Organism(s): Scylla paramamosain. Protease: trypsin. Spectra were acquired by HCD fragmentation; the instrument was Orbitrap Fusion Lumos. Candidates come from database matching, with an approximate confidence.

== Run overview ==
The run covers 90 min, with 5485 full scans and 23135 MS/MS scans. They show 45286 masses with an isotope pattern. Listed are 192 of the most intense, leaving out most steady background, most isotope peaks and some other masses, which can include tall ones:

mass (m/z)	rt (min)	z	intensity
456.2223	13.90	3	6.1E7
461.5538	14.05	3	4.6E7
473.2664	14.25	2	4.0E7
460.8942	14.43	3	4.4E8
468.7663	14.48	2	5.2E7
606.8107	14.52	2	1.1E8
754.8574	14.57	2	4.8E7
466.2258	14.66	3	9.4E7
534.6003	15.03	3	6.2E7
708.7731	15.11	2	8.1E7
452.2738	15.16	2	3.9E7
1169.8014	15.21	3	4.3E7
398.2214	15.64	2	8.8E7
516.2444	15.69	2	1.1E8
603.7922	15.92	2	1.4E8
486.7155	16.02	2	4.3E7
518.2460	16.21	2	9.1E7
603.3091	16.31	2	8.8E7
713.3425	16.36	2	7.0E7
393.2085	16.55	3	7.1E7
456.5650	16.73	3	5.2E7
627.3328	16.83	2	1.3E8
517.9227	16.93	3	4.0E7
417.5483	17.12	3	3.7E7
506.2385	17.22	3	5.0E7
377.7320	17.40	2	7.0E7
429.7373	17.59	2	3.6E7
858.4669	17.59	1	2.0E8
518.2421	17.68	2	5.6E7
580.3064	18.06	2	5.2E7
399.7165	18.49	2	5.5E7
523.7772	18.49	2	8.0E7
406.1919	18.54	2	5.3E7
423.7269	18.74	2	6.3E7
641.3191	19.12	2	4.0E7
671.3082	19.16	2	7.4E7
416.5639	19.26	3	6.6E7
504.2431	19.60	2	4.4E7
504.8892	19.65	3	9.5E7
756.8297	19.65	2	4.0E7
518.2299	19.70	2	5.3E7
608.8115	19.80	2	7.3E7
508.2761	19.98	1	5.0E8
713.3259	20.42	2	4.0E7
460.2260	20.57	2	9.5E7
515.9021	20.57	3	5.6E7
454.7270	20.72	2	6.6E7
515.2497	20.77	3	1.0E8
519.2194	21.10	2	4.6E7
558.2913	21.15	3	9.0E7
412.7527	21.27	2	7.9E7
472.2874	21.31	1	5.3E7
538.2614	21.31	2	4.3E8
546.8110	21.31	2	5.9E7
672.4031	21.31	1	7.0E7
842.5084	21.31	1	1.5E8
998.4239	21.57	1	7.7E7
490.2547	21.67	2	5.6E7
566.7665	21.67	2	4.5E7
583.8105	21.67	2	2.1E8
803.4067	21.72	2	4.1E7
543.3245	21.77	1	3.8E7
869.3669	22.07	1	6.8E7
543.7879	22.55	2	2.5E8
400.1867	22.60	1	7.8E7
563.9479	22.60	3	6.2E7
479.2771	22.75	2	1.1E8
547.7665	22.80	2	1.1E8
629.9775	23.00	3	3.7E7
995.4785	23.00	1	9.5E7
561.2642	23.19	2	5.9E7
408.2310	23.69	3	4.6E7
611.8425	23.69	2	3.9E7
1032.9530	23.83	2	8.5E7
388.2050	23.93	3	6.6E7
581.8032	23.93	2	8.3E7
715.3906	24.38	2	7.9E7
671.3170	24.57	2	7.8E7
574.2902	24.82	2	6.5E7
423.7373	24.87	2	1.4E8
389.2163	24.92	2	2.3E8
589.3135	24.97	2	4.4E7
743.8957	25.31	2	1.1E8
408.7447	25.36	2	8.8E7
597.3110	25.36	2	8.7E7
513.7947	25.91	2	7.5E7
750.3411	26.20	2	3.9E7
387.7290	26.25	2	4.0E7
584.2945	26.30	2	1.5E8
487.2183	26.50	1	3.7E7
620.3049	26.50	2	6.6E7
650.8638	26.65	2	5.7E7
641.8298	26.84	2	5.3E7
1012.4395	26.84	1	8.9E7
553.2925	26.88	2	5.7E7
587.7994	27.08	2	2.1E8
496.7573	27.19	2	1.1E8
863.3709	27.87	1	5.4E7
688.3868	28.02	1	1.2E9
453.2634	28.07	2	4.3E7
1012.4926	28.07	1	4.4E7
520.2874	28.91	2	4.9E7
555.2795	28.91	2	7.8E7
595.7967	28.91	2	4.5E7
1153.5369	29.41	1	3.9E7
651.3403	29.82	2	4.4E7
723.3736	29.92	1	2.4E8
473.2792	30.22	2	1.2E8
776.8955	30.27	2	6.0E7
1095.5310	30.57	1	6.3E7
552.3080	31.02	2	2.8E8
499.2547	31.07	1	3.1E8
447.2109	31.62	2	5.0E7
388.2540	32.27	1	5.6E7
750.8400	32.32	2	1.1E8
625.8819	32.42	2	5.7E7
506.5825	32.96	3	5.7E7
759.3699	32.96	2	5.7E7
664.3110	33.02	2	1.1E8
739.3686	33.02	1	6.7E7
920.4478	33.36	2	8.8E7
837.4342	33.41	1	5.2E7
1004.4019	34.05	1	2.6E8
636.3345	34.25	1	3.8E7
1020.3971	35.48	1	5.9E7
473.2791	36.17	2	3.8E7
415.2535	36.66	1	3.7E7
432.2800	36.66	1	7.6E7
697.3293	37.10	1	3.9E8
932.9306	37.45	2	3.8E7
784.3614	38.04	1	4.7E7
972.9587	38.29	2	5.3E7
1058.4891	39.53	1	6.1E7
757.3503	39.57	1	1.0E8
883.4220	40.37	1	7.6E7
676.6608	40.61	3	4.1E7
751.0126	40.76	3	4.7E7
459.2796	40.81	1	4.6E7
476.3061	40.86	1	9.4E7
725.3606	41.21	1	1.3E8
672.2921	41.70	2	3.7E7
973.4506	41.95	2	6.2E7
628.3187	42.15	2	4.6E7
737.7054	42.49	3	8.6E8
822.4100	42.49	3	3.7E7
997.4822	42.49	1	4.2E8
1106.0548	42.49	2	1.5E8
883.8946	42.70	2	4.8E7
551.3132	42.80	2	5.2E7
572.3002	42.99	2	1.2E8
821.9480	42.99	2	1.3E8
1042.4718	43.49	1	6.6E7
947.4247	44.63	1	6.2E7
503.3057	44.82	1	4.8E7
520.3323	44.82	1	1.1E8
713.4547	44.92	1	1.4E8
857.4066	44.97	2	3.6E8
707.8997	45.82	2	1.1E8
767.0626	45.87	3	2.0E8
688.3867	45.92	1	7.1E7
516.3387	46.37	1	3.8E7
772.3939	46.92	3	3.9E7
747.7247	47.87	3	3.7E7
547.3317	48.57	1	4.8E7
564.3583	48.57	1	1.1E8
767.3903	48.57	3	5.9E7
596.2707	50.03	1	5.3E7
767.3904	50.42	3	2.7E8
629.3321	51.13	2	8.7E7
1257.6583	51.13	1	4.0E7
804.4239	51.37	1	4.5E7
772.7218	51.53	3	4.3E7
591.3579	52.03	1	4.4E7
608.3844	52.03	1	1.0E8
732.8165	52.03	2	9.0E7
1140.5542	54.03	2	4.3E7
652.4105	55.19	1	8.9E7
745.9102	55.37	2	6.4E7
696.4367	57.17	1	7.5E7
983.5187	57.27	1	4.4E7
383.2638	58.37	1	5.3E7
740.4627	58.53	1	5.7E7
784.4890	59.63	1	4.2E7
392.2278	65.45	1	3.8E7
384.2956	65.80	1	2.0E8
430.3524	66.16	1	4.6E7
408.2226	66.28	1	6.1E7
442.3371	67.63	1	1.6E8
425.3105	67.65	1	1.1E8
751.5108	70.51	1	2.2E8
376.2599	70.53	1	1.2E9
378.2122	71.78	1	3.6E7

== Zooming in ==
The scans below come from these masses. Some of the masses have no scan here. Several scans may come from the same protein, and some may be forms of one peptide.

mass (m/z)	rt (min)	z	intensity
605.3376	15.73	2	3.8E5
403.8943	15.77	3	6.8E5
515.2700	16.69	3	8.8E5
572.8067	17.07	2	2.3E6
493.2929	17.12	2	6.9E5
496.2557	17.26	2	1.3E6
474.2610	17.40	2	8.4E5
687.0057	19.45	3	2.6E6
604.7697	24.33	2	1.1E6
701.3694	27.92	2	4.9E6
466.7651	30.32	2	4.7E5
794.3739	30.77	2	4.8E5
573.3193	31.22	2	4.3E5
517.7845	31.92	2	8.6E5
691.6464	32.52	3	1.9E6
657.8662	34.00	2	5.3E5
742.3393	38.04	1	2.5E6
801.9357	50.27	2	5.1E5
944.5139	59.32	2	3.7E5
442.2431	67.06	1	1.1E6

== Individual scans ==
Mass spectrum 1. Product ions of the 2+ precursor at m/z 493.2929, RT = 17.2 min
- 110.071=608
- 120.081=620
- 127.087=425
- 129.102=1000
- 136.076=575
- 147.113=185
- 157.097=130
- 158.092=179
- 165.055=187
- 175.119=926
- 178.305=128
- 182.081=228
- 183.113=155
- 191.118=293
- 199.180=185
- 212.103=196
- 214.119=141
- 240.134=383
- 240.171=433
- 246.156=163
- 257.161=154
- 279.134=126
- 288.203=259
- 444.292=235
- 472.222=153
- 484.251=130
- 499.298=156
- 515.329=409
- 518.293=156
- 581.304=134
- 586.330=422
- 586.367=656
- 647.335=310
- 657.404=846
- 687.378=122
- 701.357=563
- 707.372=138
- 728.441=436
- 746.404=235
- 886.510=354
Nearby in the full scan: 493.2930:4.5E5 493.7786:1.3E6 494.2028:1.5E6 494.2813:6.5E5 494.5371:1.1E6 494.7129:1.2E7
Labelled peaks: y_1 +R (175.119); y_4 +AVV (444.292); y_5 +A (515.329); y_6 +A (586.367); y_7 +A (657.404); y_8 +A (728.441); y_10 +GT (886.510); b_2 +VG (157.097); y_1-NH3 (158.092); y_2-NH3 (257.161); b_3-H2O (240.134); a_2 (129.102); internal AAA (214.119)
Putative peptide: VGTAAAAAVVR
How sure: very strong, 99%

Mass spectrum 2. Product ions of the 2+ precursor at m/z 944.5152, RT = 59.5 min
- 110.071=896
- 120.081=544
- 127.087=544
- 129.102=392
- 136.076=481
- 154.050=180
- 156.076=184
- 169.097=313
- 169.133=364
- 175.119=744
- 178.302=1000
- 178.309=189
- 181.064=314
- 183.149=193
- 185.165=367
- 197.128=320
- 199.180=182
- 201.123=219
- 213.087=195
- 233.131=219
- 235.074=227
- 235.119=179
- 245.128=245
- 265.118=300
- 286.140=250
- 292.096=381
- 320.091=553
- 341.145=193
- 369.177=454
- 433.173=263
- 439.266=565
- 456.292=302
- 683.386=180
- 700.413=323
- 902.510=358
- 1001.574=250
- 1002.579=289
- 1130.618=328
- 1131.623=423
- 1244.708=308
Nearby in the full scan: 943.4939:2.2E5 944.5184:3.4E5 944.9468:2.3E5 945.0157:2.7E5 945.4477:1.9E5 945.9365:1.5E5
Labelled peaks: y_1 +R (175.119); y_4 +PAL (456.292); y_6 +PF (700.413); y_8 +TT (902.510); y_9 +V (1001.574); y_10 +E (1130.618); y_4-NH3 (439.266); y_6-NH3 (683.386); a_2 (185.165); internal IGD (286.140); internal GDM[Oxidation] (320.091); internal IGDM[Oxidation] (433.173); imm(F) (120.081); y_9+i (1002.579); y_10+i (1131.623)
Putative peptide: VIGDM[Oxidation]LLEVTTPFPALR
How sure: strong, 90%

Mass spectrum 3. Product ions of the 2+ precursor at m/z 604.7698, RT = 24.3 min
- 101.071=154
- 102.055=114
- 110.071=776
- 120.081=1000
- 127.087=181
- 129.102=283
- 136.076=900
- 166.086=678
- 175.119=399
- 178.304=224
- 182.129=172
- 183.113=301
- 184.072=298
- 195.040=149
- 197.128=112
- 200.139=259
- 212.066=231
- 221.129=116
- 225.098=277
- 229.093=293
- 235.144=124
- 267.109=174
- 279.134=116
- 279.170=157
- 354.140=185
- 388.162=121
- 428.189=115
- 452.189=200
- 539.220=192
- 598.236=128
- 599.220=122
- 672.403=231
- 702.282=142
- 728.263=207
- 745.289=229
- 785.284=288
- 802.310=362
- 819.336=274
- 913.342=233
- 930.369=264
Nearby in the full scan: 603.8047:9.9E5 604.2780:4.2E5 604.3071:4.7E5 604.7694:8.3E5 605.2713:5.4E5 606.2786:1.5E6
Labelled peaks: y_1 +F (166.086); y_2 +L (279.170); b_2 +NN (229.093); b_6 (745.289); b_7 +G (802.310); b_8 +Q (930.369); b_2-NH3 (212.066); b_5-H2O (598.236); b_5-NH3 (599.220); b_6-NH3 (728.263); b_7-NH3 (785.284); b_8-NH3 (913.342); internal SH (225.098); internal HE (267.109); internal SHE (354.140); internal YSH (388.162); internal HEGQ (452.189); imm(Q) (101.071); imm(E) (102.055); imm(H) (110.071); imm(F) (120.081); imm(Y) (136.076)
Putative peptide: NNYSHEGQLF
How sure: very strong, 99%

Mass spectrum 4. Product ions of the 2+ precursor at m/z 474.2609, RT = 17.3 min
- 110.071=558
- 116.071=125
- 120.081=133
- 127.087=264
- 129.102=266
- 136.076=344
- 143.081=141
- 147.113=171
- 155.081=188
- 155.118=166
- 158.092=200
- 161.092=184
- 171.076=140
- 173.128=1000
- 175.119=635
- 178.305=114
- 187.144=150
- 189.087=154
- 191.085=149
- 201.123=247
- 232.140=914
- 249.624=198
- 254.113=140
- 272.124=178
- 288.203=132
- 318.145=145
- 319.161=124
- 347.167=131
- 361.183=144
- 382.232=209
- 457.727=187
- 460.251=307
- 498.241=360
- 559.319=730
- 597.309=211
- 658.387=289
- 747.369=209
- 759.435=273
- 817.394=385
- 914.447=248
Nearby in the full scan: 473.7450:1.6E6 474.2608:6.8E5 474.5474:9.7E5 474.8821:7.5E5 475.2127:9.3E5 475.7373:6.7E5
Labelled peaks: y_1 +R (175.119); y_2 +G (232.140); y_3 +D (347.167); y_4 +L (460.251); y_5 +V (559.319); y_6 +V (658.387); y_7 +T (759.435); b_2 +TS (189.087); y_1-NH3 (158.092); b_2-H2O (171.076); b_3-H2O (272.124); a_2 (161.092)
Putative peptide: TSTVVLDGR
How sure: very strong, 99%

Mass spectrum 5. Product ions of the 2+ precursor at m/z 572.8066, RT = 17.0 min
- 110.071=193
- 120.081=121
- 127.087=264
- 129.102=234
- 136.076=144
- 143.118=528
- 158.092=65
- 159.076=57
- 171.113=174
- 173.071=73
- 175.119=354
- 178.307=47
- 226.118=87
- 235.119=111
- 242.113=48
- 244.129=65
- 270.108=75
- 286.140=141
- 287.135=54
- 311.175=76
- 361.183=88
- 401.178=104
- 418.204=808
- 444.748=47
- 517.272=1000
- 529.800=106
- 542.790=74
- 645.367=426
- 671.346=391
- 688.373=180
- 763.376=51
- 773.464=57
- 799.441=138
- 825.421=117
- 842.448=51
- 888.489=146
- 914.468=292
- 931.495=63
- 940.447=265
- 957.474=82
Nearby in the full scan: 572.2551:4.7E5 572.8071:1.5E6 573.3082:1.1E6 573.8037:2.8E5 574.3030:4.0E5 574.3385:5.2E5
Labelled peaks: y_1 +R (175.119); b_3 +TQG (287.135); b_5 +GG (401.178); b_9 (842.448); y_1-NH3 (158.092); b_3-NH3 (270.108); b_9-NH3 (825.421)
Putative peptide: TQGGGEKAIQR
How sure: weak, 50%
Not ruled out: EDVRGKEGVR (very weak, 15%)

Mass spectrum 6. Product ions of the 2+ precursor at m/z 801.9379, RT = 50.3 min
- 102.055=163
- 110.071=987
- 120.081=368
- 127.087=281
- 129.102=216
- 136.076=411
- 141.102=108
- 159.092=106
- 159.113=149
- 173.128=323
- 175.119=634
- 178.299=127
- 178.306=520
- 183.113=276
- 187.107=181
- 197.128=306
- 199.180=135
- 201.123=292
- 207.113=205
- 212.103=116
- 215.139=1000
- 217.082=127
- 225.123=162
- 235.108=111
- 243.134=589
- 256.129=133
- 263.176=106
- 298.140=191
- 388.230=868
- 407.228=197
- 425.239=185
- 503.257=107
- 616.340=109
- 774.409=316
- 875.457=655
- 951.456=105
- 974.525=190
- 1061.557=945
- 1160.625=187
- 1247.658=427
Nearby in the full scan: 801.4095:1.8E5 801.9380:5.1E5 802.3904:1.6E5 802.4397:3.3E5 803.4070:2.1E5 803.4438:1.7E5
Labelled peaks: y_1 +R (175.119); y_4 +AAA (388.230); y_5 +D (503.257); y_6 +L (616.340); y_8 +GT (774.409); y_9 +T (875.457); y_10 +V (974.525); y_11 +S (1061.557); y_12 +V (1160.625); y_13 +S (1247.658); b_2 +EL (243.134); b_2-H2O (225.123); b_4-H2O (425.239); a_1 (102.055); a_2 (215.139); internal SV-CO (159.113); internal LS-CO (173.128); internal LS-H2O (183.113); internal SV (187.107); internal LS (201.123)
Putative peptide: ELLSVSVTGTLDAAAR
How sure: very strong, 99%

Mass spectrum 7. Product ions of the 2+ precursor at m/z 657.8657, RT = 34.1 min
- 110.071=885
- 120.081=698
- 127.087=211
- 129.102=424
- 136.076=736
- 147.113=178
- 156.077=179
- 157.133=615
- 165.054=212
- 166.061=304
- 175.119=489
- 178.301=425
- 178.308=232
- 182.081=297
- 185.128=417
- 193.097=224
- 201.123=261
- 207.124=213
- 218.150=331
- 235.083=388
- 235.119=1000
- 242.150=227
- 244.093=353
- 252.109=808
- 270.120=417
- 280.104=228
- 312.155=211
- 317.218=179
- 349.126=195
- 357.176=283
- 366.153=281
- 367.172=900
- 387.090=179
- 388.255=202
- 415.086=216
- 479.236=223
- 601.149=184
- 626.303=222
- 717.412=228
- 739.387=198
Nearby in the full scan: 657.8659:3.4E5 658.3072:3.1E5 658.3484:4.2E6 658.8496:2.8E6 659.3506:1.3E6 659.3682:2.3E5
Labelled peaks: y_1 +K (147.113); y_2 +A (218.150); y_3 +V (317.218); y_4 +A (388.255); y_7 +ESL (717.412); b_2 +LA (185.128); b_3 +G (242.150); b_4 +D (357.176); y_1-H2O (129.102); y_2-NH3 (201.123); a_2 (157.133); internal AGD (244.093)
Putative peptide: LAGDLQESLAVAK
How sure: very strong, 99%

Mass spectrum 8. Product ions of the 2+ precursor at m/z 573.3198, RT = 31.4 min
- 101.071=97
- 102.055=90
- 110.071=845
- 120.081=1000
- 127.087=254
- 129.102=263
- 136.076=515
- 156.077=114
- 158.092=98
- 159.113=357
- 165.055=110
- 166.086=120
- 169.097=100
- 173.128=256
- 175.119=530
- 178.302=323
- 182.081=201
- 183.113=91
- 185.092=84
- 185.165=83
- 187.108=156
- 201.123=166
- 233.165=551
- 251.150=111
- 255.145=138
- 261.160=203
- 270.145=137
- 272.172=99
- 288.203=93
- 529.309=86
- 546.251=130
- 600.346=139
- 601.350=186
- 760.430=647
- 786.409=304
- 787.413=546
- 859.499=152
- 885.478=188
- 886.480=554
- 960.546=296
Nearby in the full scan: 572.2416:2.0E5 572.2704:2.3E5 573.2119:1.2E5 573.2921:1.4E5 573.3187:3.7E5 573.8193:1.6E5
Labelled peaks: y_1 +R (175.119); y_2 +P (272.172); y_5 +SVA (529.309); y_6 +A (600.346); y_8 +GE (786.409); y_9 +V (885.478); b_2 +FL (261.160); y_1-NH3 (158.092); y_2-NH3 (255.145); a_2 (233.165); imm(E) (102.055); imm(F) (120.081)
Putative peptide: FLVGEASVAPR
How sure: very strong, 99%

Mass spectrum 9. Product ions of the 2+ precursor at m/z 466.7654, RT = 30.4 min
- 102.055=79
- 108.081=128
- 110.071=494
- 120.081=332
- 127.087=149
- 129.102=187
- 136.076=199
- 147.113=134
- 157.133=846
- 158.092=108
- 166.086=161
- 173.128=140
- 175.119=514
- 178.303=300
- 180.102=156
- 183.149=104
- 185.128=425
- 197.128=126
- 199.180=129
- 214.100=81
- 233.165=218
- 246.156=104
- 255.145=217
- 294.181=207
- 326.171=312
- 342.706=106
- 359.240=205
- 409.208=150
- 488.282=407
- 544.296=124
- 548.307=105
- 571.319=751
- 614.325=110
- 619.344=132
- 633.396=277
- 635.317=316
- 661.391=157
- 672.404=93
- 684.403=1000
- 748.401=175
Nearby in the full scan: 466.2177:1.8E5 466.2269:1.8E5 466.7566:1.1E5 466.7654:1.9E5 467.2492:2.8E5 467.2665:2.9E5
Labelled peaks: y_1 +R (175.119); y_2 +A (246.156); y_3 +L (359.240); y_4 +E (488.282); y_5 +M[Oxidation] (635.317); y_6 +L (748.401); b_2 +AL (185.128); y_1-NH3 (158.092); y_5-CH4SO (571.319); y_6-CH4SO (684.403); a_2 (157.133); imm(E) (102.055)
Putative peptide: ALLM[Oxidation]ELAR
How sure: very strong, 99%

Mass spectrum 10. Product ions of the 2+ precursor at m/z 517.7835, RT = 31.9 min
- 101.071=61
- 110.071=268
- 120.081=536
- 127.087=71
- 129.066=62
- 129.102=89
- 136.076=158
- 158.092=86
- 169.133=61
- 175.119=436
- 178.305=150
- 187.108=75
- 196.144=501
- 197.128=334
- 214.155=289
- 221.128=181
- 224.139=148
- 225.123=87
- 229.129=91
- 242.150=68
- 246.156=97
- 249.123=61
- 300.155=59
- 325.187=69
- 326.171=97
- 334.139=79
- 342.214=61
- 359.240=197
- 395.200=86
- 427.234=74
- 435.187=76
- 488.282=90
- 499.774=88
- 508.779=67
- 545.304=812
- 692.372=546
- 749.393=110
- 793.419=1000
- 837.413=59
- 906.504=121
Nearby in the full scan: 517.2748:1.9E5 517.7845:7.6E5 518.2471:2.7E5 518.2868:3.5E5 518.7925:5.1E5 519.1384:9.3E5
Labelled peaks: y_1 +R (175.119); y_2 +A (246.156); y_3 +I (359.240); y_4 +E (488.282); y_5 +G (545.304); y_6 +F (692.372); y_7 +T (793.419); y_8 +L (906.504); b_2 +QL (242.150); y_1-NH3 (158.092); y_2-NH3 (229.129); y_3-NH3 (342.214); b_2-H2O (224.139); b_2-NH3 (225.123); b_3-H2O (325.187); b_3-NH3 (326.171); a_1 (101.071); a_2 (214.155); p-H2O^2 (508.779); internal TF-CO (221.128); internal TF (249.123); internal GEI (300.155); internal FGE (334.139); internal TFGE (435.187); imm(F) (120.081)
Putative peptide: QLTFGEIAR
How sure: very strong, 99%

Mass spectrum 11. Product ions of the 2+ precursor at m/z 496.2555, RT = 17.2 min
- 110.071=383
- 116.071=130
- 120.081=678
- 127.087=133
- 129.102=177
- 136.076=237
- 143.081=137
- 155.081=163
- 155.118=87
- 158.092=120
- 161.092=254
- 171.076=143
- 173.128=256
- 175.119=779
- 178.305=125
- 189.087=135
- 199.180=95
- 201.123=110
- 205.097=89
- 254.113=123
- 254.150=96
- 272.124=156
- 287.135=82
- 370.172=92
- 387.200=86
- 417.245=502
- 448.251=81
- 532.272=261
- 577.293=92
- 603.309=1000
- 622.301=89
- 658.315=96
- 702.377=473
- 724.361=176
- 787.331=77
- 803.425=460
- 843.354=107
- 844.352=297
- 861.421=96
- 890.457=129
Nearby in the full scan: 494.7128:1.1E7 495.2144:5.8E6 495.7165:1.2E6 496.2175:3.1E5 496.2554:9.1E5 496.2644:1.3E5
Labelled peaks: y_1 +R (175.119); y_3 +LE (417.245); y_4 +D (532.272); y_5 +A (603.309); y_6 +V (702.377); y_7 +T (803.425); y_8 +S (890.457); b_2 +TS (189.087); y_1-NH3 (158.092); y_2-NH3 (287.135); b_2-H2O (171.076); b_3-H2O (272.124); a_2 (161.092); internal TV-CO (173.128); internal TV (201.123)
Putative peptide: TSTVADLER
How sure: very strong, 99%

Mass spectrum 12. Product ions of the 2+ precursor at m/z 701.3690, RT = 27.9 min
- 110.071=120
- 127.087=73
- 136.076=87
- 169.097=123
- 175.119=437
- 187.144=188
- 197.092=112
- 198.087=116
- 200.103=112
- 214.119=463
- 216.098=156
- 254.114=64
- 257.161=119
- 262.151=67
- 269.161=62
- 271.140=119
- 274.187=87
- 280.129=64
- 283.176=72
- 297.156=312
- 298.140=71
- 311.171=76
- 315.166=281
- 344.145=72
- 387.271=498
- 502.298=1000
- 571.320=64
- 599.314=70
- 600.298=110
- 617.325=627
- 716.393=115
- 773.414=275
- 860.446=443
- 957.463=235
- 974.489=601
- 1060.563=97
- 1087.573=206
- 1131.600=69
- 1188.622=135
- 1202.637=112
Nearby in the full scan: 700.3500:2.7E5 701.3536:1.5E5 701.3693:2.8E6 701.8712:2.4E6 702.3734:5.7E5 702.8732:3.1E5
Labelled peaks: y_1 +R (175.119); y_2 +S (262.151); y_7 (860.446); y_9 +SL (1060.563); y_10 +A (1131.600); y_11 +A (1202.637); b_2 +AQ (200.103); b_3 +A (271.140); b_3-NH3 (254.114)
Putative peptide: AQAASLQLEVESR
How sure: very strong, 99%

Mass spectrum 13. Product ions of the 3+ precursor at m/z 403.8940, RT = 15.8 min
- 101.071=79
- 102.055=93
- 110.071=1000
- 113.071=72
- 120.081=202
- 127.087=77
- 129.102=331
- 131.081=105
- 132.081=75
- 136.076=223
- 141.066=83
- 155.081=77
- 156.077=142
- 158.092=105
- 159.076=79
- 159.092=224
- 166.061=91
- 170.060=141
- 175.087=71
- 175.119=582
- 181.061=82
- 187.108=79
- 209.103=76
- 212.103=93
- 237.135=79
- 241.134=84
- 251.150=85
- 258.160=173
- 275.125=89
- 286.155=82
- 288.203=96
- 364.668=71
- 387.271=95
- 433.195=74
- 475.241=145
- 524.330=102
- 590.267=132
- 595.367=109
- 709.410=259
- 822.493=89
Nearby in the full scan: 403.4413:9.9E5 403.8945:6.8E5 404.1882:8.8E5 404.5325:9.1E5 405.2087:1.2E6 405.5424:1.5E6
Labelled peaks: y_1 +R (175.119); y_2 +L (288.203); y_3 +V (387.271); y_4 +H (524.330); y_5 +A (595.367); y_6 +N (709.410); y_7 +I (822.493); b_2 +AS (159.076); y_1-NH3 (158.092); b_2-H2O (141.066); a_2 (131.081); internal AH (209.103); internal HV (237.135); imm(H) (110.071)
Putative peptide: ASGTAINAHVLR
How sure: very strong, 99%

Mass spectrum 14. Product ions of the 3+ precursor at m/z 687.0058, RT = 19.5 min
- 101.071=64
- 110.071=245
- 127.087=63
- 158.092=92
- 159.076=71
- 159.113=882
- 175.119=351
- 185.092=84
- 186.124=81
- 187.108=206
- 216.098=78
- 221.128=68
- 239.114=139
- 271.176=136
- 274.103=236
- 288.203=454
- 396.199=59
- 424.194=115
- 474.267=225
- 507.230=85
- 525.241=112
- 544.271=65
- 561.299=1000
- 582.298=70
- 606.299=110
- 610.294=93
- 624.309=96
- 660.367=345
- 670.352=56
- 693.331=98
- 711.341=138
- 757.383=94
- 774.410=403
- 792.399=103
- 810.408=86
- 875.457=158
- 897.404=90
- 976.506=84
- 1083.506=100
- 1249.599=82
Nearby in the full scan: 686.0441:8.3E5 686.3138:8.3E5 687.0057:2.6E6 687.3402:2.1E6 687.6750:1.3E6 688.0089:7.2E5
Labelled peaks: y_1 +R (175.119); y_2 +L (288.203); y_4 +GE (474.267); y_5 +S (561.299); y_6 +V (660.367); y_7 +N (774.410); y_8 +T (875.457); y_9 +T (976.506); y_12 +TGD (1249.599); b_2 +SV (187.108); b_6 (610.294); b_7 +T (711.341); b_8 +V (810.408); b_11 +TGD (1083.506); y_1-NH3 (158.092); y_2-NH3 (271.176); y_5-NH3 (544.271); y_7-NH3 (757.383); b_7-H2O (693.331); b_8-H2O (792.399); a_2 (159.113); a_6 (582.298); internal TG (159.076); internal TN (216.098); internal HT (239.114); internal TGD (274.103); internal TGQH (424.194); imm(Q) (101.071); imm(H) (110.071)
Putative peptide: SVTGQHTVTGDTTNVSGELR
How sure: very strong, 99%

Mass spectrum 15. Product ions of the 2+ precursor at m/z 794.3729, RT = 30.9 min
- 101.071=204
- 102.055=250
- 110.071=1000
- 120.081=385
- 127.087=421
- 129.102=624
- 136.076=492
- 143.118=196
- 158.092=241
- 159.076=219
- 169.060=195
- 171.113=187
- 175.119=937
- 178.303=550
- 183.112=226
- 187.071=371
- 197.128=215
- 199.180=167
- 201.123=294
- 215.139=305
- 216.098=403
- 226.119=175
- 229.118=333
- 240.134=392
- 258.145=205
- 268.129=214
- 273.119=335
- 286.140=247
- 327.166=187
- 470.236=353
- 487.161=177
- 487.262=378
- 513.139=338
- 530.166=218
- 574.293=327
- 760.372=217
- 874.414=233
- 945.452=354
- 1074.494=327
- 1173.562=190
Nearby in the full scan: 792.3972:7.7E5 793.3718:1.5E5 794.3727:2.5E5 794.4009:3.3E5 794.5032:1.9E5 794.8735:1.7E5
Labelled peaks: y_1 +R (175.119); y_4 +PSQ (487.262); y_5 +S (574.293); y_6 +W (760.372); y_7 +N (874.414); y_8 +A (945.452); y_9 +E (1074.494); y_10 +V (1173.562); b_2 +EG (187.071); b_3 +V (286.140); y_1-NH3 (158.092); y_4-NH3 (470.236); b_2-H2O (169.060); b_3-H2O (268.129); a_1 (102.055); a_2 (159.076); a_3 (258.145); internal VE-CO (201.123); internal SQ (216.098); internal VE (229.118); imm(Q) (101.071)
Putative peptide: EGVEVEANWSPSQR
How sure: very strong, 99%

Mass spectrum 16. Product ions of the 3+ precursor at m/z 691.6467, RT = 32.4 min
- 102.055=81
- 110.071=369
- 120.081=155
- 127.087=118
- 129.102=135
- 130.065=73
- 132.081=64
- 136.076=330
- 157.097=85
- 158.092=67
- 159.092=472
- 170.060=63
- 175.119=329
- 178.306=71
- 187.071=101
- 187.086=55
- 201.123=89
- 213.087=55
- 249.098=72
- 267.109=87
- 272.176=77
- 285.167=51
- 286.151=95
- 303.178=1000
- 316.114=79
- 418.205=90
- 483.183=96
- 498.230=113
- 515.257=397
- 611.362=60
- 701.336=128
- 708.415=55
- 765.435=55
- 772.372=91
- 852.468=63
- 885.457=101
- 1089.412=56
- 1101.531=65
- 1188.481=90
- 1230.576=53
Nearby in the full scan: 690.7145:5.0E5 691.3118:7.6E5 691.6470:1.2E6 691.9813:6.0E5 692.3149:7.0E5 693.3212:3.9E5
Labelled peaks: y_1 +R (175.119); y_2 +Q (303.178); y_3 +D (418.205); y_4 +P (515.257); y_5 +W (701.336); y_6 +A (772.372); y_7 +L (885.457); y_9 +TD (1101.531); y_10 +E (1230.576); b_2 +VG (157.097); b_10 (1188.481); y_1-NH3 (158.092); y_2-H2O (285.167); y_2-NH3 (286.151); y_4-NH3 (498.230); a_2 (129.102); internal GE (187.071); internal PD (213.087); internal HE-H2O (249.098); internal HE (267.109); internal GEE (316.114); internal HETD (483.183); imm(E) (102.055); imm(H) (110.071); imm(Y) (136.076); imm(W) (159.092)
Putative peptide: VGEEYQHETDLAWPDQR
How sure: very strong, 99%

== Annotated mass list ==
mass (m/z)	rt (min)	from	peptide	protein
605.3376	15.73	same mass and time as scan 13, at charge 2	ASGTAINAHVLR	Discoidal lipoprotein and beta-glucan binding protein (A0A7T1ND56)
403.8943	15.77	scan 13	ASGTAINAHVLR	Discoidal lipoprotein and beta-glucan binding protein (A0A7T1ND56)
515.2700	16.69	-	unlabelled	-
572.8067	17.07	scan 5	TQGGGEKAIQR (only a guess)	methylcrotonoyl-CoA carboxylase (A0AAW0SV51), if the peptide is right
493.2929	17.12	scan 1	VGTAAAAAVVR	Discoidal lipoprotein and beta-glucan binding protein (A0A7T1ND56)
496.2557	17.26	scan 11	TSTVADLER	Discoidal lipoprotein and beta-glucan binding protein (A0A7T1ND56)
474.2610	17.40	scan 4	TSTVVLDGR	Discoidal lipoprotein and beta-glucan binding protein (A0A7T1ND56)
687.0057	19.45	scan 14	SVTGQHTVTGDTTNVSGELR	Discoidal lipoprotein and beta-glucan binding protein (A0A7T1ND56)
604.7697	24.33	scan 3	NNYSHEGQLF	Discoidal lipoprotein and beta-glucan binding protein (A0A7T1ND56)
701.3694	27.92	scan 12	AQAASLQLEVESR	Discoidal lipoprotein and beta-glucan binding protein (A0A7T1ND56)
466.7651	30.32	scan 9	ALLM[Oxidation]ELAR	Discoidal lipoprotein and beta-glucan binding protein (A0A7T1ND56)
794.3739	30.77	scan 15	EGVEVEANWSPSQR	Discoidal lipoprotein and beta-glucan binding protein (A0A7T1ND56)
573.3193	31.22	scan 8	FLVGEASVAPR	Discoidal lipoprotein and beta-glucan binding protein (A0A7T1ND56)
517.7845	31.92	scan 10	QLTFGEIAR	methylcrotonoyl-CoA carboxylase (A0AAW0SV51)
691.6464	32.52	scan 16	VGEEYQHETDLAWPDQR	Discoidal lipoprotein and beta-glucan binding protein (A0A7T1ND56)
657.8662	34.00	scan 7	LAGDLQESLAVAK	Discoidal lipoprotein and beta-glucan binding protein (A0A7T1ND56)
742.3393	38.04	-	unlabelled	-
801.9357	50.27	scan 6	ELLSVSVTGTLDAAAR	Discoidal lipoprotein and beta-glucan binding protein (A0A7T1ND56)
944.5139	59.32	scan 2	VIGDM[Oxidation]LLEVTTPFPALR	Discoidal lipoprotein and beta-glucan binding protein (A0A7T1ND56)
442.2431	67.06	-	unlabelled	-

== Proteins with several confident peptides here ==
- Scans 1, 2, 3, 4, 6, 7, 8, 9, 11, 12, 13, 14, 15 and 16: 14 peptides of Discoidal lipoprotein and beta-glucan binding protein (A0A7T1ND56). These scans cover residues 359-369, 746-753, 1389-1402, 1479-1487, 1630-1649, 1740-1755, 1831-1847, 1915-1924, 2088-2096, 2182-2193, 2441-2453, 2801-2817, 2846-2856 and 2904-2916 of its 4831 residues.